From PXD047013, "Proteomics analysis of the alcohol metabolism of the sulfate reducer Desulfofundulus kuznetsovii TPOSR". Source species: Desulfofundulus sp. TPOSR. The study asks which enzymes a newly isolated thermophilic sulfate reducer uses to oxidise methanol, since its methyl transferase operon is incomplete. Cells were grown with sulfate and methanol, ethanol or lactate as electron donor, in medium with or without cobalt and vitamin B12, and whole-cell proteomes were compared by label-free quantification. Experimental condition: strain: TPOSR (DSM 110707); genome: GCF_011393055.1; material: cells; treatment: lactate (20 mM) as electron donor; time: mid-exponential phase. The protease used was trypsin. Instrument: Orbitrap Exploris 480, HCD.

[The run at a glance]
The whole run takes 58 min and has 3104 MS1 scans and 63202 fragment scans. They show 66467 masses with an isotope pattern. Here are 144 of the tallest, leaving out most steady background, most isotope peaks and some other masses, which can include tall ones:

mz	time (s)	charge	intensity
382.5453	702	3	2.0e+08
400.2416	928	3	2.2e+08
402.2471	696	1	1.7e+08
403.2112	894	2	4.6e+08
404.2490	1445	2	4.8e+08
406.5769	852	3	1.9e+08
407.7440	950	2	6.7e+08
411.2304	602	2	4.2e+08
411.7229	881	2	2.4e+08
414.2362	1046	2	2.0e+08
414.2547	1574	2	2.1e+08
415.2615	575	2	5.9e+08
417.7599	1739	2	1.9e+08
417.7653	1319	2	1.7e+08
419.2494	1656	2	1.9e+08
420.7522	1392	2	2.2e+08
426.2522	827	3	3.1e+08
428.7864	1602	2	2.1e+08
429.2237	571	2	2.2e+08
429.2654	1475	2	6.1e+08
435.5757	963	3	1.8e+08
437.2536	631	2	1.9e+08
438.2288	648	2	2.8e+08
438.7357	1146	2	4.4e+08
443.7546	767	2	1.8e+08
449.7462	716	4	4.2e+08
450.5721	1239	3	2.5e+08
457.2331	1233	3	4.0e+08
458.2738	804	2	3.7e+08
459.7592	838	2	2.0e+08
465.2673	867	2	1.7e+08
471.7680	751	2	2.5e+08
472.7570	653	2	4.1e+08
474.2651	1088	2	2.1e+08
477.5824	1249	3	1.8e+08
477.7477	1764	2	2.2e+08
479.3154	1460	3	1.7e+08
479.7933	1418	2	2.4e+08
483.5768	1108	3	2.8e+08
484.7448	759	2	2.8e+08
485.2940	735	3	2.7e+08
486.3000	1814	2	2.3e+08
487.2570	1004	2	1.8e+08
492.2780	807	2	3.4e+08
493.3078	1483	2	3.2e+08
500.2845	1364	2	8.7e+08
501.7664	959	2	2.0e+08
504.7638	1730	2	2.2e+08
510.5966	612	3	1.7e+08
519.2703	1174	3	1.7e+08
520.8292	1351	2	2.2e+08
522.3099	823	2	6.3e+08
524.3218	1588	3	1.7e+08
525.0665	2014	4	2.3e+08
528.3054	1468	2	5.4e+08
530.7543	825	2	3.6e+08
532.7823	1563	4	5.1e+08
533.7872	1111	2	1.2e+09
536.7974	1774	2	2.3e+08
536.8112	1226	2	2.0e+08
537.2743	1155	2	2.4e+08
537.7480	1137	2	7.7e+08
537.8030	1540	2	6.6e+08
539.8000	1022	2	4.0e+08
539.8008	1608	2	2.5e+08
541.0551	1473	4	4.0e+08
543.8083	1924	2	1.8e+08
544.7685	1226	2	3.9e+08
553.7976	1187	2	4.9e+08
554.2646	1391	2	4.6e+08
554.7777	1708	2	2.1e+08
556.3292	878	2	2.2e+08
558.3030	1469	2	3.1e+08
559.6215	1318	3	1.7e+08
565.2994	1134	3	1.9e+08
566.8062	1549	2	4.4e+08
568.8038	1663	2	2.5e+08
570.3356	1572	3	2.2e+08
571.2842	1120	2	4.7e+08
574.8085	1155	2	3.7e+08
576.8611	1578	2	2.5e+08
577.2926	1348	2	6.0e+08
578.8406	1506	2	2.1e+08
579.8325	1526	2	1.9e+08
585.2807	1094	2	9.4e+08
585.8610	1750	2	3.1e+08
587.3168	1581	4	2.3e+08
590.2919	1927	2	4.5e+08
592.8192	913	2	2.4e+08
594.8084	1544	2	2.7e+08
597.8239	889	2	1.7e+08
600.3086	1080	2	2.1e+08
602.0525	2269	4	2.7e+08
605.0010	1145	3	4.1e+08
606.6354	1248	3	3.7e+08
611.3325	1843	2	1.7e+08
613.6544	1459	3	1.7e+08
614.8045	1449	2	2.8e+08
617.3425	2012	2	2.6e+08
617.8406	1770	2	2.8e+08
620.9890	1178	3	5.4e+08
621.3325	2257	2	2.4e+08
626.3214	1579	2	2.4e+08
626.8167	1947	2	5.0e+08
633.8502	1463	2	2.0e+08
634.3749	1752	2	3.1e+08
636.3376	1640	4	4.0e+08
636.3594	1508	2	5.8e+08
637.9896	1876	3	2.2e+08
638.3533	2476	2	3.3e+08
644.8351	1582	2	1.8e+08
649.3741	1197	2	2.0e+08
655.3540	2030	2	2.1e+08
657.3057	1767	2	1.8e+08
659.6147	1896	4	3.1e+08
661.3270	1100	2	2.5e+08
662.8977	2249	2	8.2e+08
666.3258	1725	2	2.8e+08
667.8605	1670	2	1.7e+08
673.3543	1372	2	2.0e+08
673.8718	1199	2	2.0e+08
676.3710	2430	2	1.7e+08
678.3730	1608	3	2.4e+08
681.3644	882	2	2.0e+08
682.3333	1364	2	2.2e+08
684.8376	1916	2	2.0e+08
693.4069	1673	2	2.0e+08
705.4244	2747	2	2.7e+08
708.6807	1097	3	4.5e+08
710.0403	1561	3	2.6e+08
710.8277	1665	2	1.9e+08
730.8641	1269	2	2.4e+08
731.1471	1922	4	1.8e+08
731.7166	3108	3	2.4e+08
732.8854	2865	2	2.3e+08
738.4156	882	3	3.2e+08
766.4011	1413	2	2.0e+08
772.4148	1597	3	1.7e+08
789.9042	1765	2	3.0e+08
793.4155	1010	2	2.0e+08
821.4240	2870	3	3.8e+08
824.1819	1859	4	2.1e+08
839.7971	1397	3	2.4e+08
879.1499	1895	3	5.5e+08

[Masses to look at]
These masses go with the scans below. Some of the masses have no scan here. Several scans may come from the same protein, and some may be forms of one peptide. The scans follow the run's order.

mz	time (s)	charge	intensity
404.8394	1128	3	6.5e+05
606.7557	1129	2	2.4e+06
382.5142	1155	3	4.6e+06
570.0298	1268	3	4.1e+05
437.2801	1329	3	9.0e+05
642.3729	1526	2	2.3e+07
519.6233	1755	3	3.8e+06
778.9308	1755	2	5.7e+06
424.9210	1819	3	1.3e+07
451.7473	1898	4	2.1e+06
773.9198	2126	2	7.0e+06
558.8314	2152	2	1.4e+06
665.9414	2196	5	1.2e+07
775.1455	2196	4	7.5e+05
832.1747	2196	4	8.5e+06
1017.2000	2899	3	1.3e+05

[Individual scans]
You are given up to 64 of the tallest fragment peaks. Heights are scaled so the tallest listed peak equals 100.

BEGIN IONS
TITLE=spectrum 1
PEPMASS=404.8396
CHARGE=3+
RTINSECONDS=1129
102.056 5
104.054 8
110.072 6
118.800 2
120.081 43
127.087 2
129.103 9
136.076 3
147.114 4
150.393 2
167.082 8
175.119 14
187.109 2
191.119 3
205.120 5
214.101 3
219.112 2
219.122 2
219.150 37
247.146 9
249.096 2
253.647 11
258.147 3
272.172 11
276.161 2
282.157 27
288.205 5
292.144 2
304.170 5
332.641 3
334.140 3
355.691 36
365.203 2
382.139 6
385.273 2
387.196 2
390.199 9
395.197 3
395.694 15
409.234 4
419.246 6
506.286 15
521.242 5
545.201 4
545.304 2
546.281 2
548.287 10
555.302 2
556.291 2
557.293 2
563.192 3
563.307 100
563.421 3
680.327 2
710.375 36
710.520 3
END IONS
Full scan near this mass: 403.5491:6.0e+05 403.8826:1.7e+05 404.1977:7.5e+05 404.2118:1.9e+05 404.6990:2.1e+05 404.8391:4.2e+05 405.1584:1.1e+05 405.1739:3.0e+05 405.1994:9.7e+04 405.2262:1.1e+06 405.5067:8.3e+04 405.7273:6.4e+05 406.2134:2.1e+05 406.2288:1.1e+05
Possible identities:
- DEHYFMNEK	98%
Fragment matches: 102.056 is Imm-E | 104.054 is Imm-M | 110.072 is Imm-H | 120.081 is Imm-F | 129.103 is y1-H2O | 136.076 is Imm-Y | 147.114 is y1 | 258.147 is y2-H2O | 276.161 is y2 | 382.139 is b3 | 390.199 is y3 | 521.242 is y4 | 545.201 is b4

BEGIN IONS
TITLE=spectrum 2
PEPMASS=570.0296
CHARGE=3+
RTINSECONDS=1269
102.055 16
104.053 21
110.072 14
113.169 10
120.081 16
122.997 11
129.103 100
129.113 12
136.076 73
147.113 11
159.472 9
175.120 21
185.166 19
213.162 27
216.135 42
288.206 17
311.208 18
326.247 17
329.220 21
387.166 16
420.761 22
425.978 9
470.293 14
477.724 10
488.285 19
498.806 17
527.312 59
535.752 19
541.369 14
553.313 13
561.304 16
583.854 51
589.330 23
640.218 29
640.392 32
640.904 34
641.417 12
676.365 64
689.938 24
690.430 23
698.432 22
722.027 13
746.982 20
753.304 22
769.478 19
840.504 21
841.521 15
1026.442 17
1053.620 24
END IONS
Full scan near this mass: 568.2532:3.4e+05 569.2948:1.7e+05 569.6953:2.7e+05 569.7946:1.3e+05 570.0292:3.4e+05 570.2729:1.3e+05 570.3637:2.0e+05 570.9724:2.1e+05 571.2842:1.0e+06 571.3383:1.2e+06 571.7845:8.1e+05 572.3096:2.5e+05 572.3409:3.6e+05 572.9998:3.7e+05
Possible identities:
- SKIVIIGGVAAGPKVAAR as its M+1 isotope	99%
Fragment matches: 129.113 is Imm-R | 175.120 is y1 | 216.135 is b2 | 311.208 is b3-H2O | 326.247 is internal IVI | 329.220 is b3 | 420.761 is y9++ | 470.293 is y10++ | 498.806 is y11++ | 527.312 is y12++ | 541.369 is b5 | 583.854 is y13++ | 640.392 is y14++ | 641.417 is y6 | 689.938 is y15++ | 698.432 is y7 | 769.478 is y8 | 840.504 is y9 | 1053.620 is y12

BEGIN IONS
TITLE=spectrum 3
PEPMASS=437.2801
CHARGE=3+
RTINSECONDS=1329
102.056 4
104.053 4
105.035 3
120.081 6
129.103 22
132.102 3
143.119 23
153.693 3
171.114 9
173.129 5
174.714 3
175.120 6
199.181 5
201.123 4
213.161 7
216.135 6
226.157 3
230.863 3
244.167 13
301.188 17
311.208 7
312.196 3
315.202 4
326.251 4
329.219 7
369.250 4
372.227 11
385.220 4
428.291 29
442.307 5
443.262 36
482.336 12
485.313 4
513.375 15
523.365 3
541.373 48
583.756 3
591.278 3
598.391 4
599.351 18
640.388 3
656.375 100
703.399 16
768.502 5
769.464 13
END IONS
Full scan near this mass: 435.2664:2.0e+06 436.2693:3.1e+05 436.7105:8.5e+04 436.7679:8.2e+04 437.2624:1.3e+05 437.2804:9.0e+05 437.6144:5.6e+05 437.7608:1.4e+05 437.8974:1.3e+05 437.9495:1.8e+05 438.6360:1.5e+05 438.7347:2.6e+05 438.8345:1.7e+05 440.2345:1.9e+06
Possible identities:
- SKIVIIGGVAAGPK	99%
Fragment matches: 129.103 is y1-H2O | 143.119 is internal IG-CO | 171.114 is internal IG | 213.161 is internal IV | 216.135 is b2 | 226.157 is y2-H2O | 244.167 is y2 | 301.188 is y3 | 311.208 is b3-H2O | 312.196 is b3-NH3 | 329.219 is b3 | 372.227 is y4 | 428.291 is b4 | 443.262 is y5 | 513.375 is a5 | 523.365 is b5-H2O | 541.373 is b5 | 599.351 is y7 | 656.375 is y8 | 768.502 is b8 | 769.464 is y9

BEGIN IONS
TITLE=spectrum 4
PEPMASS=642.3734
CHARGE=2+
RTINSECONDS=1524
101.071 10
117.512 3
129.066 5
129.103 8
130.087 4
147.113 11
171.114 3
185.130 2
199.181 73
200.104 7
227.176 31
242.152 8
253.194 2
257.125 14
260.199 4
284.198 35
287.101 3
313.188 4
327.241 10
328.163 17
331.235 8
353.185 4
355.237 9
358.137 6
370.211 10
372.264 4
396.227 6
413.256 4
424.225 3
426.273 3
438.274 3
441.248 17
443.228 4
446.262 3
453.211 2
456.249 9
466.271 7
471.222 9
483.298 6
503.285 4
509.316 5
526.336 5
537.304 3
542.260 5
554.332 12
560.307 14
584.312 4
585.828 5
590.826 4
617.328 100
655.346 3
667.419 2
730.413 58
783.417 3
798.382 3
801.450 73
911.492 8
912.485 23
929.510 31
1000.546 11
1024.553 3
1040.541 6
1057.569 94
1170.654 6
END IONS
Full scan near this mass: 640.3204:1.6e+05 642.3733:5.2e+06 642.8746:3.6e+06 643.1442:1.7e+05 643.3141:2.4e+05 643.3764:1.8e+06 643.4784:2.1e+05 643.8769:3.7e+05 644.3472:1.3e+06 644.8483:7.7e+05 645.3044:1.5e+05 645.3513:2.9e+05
Possible identities:
- LLGAQAIGGGDAIK	99%
Fragment matches: 101.071 is Imm-Q | 129.066 is internal GA | 129.103 is y1-H2O | 130.087 is y1-NH3 | 147.113 is y1 | 171.114 is internal LG | 185.130 is internal AI | 199.181 is a2 | 200.104 is internal AQ | 227.176 is b2 | 242.152 is internal LGA | 257.125 is internal GAQ | 260.199 is y2 | 284.198 is b3 | 287.101 is internal GGGD | 313.188 is internal QAI | 327.241 is a4 | 328.163 is internal GAQA | 331.235 is y3 | 355.237 is b4 | 370.211 is internal LGAQ | 446.262 is y4 | 456.249 is y10-H2O++ | 466.271 is b5-NH3 | 483.298 is b5 | 503.285 is y5 | 526.336 is a6 | 537.304 is b6-NH3 | 554.332 is b6 | 560.307 is y6 | 585.828 is y13++ | 617.328 is y7 | 667.419 is b7 | 730.413 is y8 | 801.450 is y9 | 911.492 is y10-H2O | 912.485 is y10-NH3 | 929.510 is y10 | 1000.546 is y11 | 1024.553 is b12 | 1040.541 is y12-NH3 | 1057.569 is y12 | 1170.654 is y13

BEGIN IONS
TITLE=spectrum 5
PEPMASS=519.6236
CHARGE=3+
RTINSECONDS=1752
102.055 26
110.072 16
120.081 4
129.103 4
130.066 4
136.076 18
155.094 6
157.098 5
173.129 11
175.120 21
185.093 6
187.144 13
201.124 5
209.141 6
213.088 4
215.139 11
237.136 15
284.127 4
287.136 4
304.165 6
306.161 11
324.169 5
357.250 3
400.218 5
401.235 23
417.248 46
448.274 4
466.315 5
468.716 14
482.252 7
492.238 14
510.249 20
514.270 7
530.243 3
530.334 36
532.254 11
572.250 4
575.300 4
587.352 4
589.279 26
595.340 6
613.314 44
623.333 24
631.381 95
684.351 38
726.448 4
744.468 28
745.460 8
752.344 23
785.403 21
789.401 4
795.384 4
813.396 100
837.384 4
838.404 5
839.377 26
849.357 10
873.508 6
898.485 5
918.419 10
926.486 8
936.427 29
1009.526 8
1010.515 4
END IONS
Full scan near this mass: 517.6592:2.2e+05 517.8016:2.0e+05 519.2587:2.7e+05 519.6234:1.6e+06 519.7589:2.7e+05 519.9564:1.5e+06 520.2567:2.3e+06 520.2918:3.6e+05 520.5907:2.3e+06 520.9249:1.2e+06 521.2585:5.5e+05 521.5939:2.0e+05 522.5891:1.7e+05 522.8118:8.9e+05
Possible identities:
- RLMPDAEITIIER	99%
Fragment matches: 102.055 is Imm-E | 175.120 is y1 | 185.093 is internal PD-CO | 187.144 is internal IT-CO | 201.124 is b3++ | 213.088 is internal PD | 215.139 is internal IT | 284.127 is internal PDA | 287.136 is y2-NH3 | 304.165 is y2 | 400.218 is y3-NH3 | 401.235 is b3 | 417.248 is y3 | 514.270 is b9++ | 530.334 is y4 | 613.314 is b5 | 631.381 is y5 | 684.351 is b6 | 726.448 is y6-H2O | 744.468 is y6 | 785.403 is a7 | 795.384 is b7-H2O | 813.396 is b7 | 873.508 is y7 | 898.485 is a8 | 926.486 is b8 | 1009.526 is b9-H2O | 1010.515 is b9-NH3
Likely interfering peptide: HVSWIPSYGPEMR, 3+, precursor 520.26. Ions: 237.136 is b2 | 306.161 is y2 | 324.169 is b3 | 510.249 is b4 | 532.254 is y4 | 589.279 is y5 | 623.333 is b5 | 752.344 is y6 | 839.377 is y7 | 936.427 is y8

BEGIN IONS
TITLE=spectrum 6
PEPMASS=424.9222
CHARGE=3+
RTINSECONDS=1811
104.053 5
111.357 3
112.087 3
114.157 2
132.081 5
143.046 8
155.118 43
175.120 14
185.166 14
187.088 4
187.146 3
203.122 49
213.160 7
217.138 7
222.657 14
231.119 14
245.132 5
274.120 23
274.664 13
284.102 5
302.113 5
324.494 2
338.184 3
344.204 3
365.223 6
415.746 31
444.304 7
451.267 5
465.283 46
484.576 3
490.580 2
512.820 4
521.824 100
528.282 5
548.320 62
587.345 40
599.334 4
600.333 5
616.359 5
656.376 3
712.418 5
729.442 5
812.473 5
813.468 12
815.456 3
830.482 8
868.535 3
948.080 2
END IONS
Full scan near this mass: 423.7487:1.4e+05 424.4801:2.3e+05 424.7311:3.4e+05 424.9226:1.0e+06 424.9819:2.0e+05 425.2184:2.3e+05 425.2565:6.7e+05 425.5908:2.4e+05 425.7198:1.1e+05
Possible identities:
- VMLVTLGDLRR	99%
Fragment matches: 104.053 is Imm-M | 112.087 is Imm-R-NH3 | 175.120 is y1 | 185.166 is internal LV-CO | 203.122 is a2 | 213.160 is internal LV | 217.138 is internal ML-CO | 222.657 is y3++ | 231.119 is b2 | 245.132 is internal ML | 344.204 is b3 | 365.223 is y6++ | 415.746 is y7++ | 444.304 is y3 | 465.283 is y8++ | 512.820 is y9-H2O++ | 521.824 is y9++ | 587.345 is y10++ | 599.334 is y5-NH3 | 616.359 is y5 | 712.418 is y6-NH3 | 729.442 is y6 | 812.473 is y7-H2O | 813.468 is y7-NH3 | 830.482 is y7

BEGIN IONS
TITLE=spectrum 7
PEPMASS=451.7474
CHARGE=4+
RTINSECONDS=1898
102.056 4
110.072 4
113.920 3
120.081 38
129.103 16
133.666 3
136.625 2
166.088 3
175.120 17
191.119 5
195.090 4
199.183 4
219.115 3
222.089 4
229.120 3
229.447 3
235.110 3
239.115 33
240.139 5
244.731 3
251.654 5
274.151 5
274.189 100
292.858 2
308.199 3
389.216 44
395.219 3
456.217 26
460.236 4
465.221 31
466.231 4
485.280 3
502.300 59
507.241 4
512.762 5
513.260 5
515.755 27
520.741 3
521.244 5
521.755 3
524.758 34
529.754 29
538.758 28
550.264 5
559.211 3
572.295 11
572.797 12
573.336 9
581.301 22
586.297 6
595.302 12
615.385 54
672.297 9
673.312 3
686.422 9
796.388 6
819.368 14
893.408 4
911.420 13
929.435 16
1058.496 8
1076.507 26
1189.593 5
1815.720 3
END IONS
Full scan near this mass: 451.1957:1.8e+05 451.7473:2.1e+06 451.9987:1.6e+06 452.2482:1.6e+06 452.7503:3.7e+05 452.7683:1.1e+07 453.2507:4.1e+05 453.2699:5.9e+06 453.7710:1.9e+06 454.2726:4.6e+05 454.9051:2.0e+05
Possible identities:
- EKLDRGDDFILLDVR	99%
Fragment matches: 102.056 is a1 | 120.081 is Imm-F | 175.120 is y1 | 229.120 is internal LD | 251.654 is y4++ | 274.189 is y2 | 308.199 is y5++ | 389.216 is y3 | 456.217 is b8-H2O++ | 465.221 is b8++ | 485.280 is y4-NH3 | 502.300 is y4 | 529.754 is b9-H2O++ | 538.758 is b9++ | 586.297 is b10-H2O++ | 595.302 is b10++ | 615.385 is y5 | 911.420 is b8-H2O | 929.435 is b8 | 1058.496 is b9-H2O | 1076.507 is b9 | 1189.593 is b10

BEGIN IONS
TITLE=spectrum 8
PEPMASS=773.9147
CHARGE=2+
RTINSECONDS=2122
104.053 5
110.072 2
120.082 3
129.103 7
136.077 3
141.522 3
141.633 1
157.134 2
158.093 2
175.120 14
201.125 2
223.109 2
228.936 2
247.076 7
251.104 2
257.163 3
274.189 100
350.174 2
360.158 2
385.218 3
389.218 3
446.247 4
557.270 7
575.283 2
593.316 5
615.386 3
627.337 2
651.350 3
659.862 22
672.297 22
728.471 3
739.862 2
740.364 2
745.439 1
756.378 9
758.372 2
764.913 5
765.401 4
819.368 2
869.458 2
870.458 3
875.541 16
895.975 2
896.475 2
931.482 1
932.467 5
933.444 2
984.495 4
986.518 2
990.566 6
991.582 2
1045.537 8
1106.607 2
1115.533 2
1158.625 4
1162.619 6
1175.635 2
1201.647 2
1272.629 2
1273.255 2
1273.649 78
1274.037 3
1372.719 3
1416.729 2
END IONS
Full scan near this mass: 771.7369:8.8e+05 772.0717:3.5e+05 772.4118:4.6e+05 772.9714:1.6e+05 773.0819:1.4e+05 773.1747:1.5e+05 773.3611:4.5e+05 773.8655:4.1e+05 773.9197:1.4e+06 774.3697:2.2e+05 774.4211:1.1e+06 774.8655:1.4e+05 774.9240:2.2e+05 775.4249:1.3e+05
Against scan 7, this peptide measures about 257.15 Da lighter. Recurring here: that scan's y1, y2, y3 and y5. Moved by the same mass: scan 7's b8 to 672.297 (b6 here), b9 to 819.368 (b7 here).
Possible identities:
- LDRGDDFILLDVR	90%
Fragment matches: 120.082 is Imm-F | 158.093 is y1-NH3 | 175.120 is y1 | 201.125 is a2 | 257.163 is y2-NH3 | 274.189 is y2 | 385.218 is b3 | 389.218 is y3 | 557.270 is b5 | 615.386 is y5 | 651.350 is y11-NH3++ | 659.862 is y11++ | 672.297 is b6 | 728.471 is y6 | 764.913 is precursor-H2O++ | 765.401 is precursor-NH3++ | 819.368 is b7 | 875.541 is y7 | 990.566 is y8 | 1045.537 is b9 | 1158.625 is b10 | 1162.619 is y10 | 1273.649 is b11 | 1372.719 is b12 | 1416.729 is y12-NH3

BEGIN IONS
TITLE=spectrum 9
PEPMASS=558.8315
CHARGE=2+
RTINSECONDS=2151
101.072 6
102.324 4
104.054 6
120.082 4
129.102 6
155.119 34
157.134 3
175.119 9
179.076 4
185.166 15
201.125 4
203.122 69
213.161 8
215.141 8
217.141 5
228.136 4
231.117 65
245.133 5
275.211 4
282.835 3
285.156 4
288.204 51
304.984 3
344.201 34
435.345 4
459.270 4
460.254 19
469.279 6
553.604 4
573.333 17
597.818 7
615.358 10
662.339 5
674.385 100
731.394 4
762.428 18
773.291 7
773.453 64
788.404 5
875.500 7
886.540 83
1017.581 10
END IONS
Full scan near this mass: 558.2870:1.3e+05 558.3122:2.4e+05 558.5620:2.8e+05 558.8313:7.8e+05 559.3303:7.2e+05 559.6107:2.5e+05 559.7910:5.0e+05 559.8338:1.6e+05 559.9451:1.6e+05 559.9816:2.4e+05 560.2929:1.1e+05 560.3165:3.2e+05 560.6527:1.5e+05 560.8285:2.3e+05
Compared with scan 6, the neutral mass is about 156.10 Da lighter. Recurring here: that scan's b2, b3 and y1. Shifted by that mass: that scan's y3 to 288.204 (y2 here), y5 to 460.254 (y4 here), y6 to 573.333 (y5 here), y7 to 674.385 (y6 here).
Possible identities:
- VMLVTLGDLR	99%
Fragment matches: 104.054 is Imm-M | 175.119 is y1 | 185.166 is internal LV-CO | 201.125 is internal VT | 203.122 is a2 | 213.161 is internal LV | 215.141 is internal TL | 231.117 is b2 | 245.133 is internal ML | 288.204 is y2 | 344.201 is b3 | 460.254 is y4 | 573.333 is y5 | 674.385 is y6 | 773.453 is y7 | 886.540 is y8 | 1017.581 is y9

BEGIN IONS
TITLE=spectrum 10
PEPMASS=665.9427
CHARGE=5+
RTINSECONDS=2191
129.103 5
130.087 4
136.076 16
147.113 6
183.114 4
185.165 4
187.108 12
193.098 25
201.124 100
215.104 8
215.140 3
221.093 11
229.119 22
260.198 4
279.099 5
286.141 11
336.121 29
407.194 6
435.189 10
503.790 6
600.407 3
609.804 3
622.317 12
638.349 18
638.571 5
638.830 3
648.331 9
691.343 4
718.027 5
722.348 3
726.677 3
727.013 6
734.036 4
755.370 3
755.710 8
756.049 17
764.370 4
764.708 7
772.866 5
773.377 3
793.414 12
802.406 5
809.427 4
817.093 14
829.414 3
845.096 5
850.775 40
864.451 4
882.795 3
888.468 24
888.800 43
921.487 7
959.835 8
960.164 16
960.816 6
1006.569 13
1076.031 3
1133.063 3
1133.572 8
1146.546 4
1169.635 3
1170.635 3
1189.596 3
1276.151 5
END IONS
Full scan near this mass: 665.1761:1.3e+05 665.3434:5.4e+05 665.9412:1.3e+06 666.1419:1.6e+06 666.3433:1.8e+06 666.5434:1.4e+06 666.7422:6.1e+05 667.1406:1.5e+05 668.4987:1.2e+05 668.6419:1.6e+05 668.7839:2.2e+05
Possible identities:
- DLGYDVITAINATHDRTHYYPGHDNLLIK	99%
Fragment matches: 129.103 is y1-H2O | 130.087 is y1-NH3 | 136.076 is Imm-Y | 147.113 is y1 | 187.108 is internal DV-CO | 193.098 is internal GY-CO | 201.124 is a2 | 215.104 is internal DV | 215.140 is internal IT | 221.093 is internal GY | 229.119 is b2 | 260.198 is y2 | 279.099 is internal YD | 286.141 is b3 | 336.121 is internal GYD | 435.189 is internal GYDV | 503.790 is y9++ | 600.407 is y5 | 755.710 is y19+++ | 756.049 is y19+++ iso1 | 793.414 is y20+++ | 817.093 is y21+++ | 850.775 is y22+++ | 888.468 is y23+++ | 888.800 is y23+++ iso1 | 921.487 is y24+++ | 959.835 is y25+++ | 960.164 is y25+++ iso1 | 1006.569 is y9 | 1076.031 is y18++ | 1133.063 is y19++ | 1133.572 is y19++ iso1 | 1169.635 is y10 | 1170.635 is y10 iso1 | 1189.596 is y20++

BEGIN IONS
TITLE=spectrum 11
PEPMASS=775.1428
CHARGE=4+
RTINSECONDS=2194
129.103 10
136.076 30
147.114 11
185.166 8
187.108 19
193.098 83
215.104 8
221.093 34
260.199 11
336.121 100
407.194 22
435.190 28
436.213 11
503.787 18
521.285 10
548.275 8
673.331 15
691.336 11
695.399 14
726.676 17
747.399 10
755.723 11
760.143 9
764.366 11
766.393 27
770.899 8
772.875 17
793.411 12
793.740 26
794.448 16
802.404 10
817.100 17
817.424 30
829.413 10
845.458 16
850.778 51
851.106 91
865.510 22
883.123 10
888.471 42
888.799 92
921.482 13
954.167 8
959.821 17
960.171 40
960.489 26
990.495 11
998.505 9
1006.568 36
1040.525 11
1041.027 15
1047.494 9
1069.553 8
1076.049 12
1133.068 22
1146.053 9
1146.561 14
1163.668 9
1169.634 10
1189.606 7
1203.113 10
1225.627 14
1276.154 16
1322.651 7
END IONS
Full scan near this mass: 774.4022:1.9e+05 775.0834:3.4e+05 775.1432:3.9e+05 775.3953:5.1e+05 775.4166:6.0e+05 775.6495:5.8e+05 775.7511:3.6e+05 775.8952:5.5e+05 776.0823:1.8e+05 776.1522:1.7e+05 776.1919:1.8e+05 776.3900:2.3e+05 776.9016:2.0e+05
Compared with scan 10, the neutral mass is about 228.14 Da lighter. The two peak together, so the shorter may have broken off the longer in the ion source. Recurring here: that scan's y19++, y19+++, y20++, y20+++, y21+++, y22+++, y23+++ and y25+++.
Possible identities:
- GYDVITAINATHDRTHYYPGHDNLLIK	99%
Fragment matches: 129.103 is y1-H2O | 136.076 is Imm-Y | 147.114 is y1 | 187.108 is internal DV-CO | 193.098 is a2 | 215.104 is internal DV | 221.093 is b2 | 260.199 is y2 | 336.121 is b3 | 407.194 is a4 | 435.190 is b4 | 503.787 is y9++ | 548.275 is b5 | 755.723 is y19+++ | 770.899 is precursor-NH3++++ | 793.411 is y20+++ | 793.740 is y20+++ iso1 | 817.100 is y21+++ | 850.778 is y22+++ | 851.106 is y22+++ iso1 | 888.471 is y23+++ | 888.799 is y23+++ iso1 | 921.482 is y15++ | 959.821 is y25+++ | 1006.568 is y9 | 1040.525 is y17++ | 1041.027 is y17++ iso1 | 1076.049 is y18++ | 1133.068 is y19++ | 1169.634 is y10 | 1189.606 is y20++

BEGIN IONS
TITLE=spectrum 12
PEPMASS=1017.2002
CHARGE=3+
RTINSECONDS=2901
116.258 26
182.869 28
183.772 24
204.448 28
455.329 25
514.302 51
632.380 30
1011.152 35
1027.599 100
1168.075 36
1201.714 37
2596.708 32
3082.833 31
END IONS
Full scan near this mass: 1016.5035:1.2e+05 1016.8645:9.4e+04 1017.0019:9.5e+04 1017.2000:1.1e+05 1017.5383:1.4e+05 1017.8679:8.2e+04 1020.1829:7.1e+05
Possible identities:
- EAAPYMQKEEDVISVALFPQVAPQFLK as its M+1 isotope	30%
- EAAPYMQKEEDVLSVALFPQVAPQFLK as its M+1 isotope	30%
The sequence fits with Ile and with Leu.
Fragment matches (top candidate): 514.302 is y9++ | 632.380 is y5 | 1027.599 is y9

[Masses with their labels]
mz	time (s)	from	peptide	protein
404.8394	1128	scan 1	DEHYFMNEK	NADPH-dependent 2,4-dienoyl-CoA reductase, sulfur reductase (A0A1M6GIJ0)
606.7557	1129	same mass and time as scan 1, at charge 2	DEHYFMNEK	NADPH-dependent 2,4-dienoyl-CoA reductase, sulfur reductase (A0A1M6GIJ0)
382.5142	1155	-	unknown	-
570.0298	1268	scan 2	SKIVIIGGVAAGPKVAAR as its M+1 isotope	a variant or close relative of NADPH-dependent 2,4-dienoyl-CoA reductase, sulfur reductase (A0A1M6GIJ0)
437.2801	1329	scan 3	SKIVIIGGVAAGPK	a variant or close relative of NADPH-dependent 2,4-dienoyl-CoA reductase, sulfur reductase (A0A1M6GIJ0)
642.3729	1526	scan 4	LLGAQAIGGGDAIK	NADPH-dependent 2,4-dienoyl-CoA reductase, sulfur reductase (A0A1M6GIJ0)
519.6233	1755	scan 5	RLMPDAEITIIER	NADPH-dependent 2,4-dienoyl-CoA reductase, sulfur reductase (A0A1M6GIJ0)
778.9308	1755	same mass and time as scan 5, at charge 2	RLMPDAEITIIER	NADPH-dependent 2,4-dienoyl-CoA reductase, sulfur reductase (A0A1M6GIJ0)
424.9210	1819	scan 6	VMLVTLGDLRR	NADPH-dependent 2,4-dienoyl-CoA reductase, sulfur reductase (A0A1M6GIJ0)
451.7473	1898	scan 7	EKLDRGDDFILLDVR	NADPH-dependent 2,4-dienoyl-CoA reductase, sulfur reductase (A0A1M6GIJ0)
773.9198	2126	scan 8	LDRGDDFILLDVR	NADPH-dependent 2,4-dienoyl-CoA reductase, sulfur reductase (A0A1M6GIJ0)
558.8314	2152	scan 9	VMLVTLGDLR	NADPH-dependent 2,4-dienoyl-CoA reductase, sulfur reductase (A0A1M6GIJ0)
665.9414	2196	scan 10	DLGYDVITAINATHDRTHYYPGHDNLLIK	NADPH-dependent 2,4-dienoyl-CoA reductase, sulfur reductase (A0A1M6GIJ0)
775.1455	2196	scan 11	GYDVITAINATHDRTHYYPGHDNLLIK	NADPH-dependent 2,4-dienoyl-CoA reductase, sulfur reductase (A0A1M6GIJ0)
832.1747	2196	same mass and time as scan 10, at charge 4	DLGYDVITAINATHDRTHYYPGHDNLLIK	NADPH-dependent 2,4-dienoyl-CoA reductase, sulfur reductase (A0A1M6GIJ0)
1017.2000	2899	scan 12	EAAPYMQKEEDVISVALFPQVAPQFLK as its M+1 isotope (only a guess)	Oxaloacetate decarboxylase, alpha subunit (A0A1M6BJ42), if the peptide is right

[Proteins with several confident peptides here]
- Scans 1, 2, 3, 4, 5, 6, 7, 8, 9, 10 and 11: 11 peptides of NADPH-dependent 2,4-dienoyl-CoA reductase, sulfur reductase (SAMN02745219_01747, A0A1M6GIJ0, Desulfofundulus thermosubterraneus) or of its close relatives.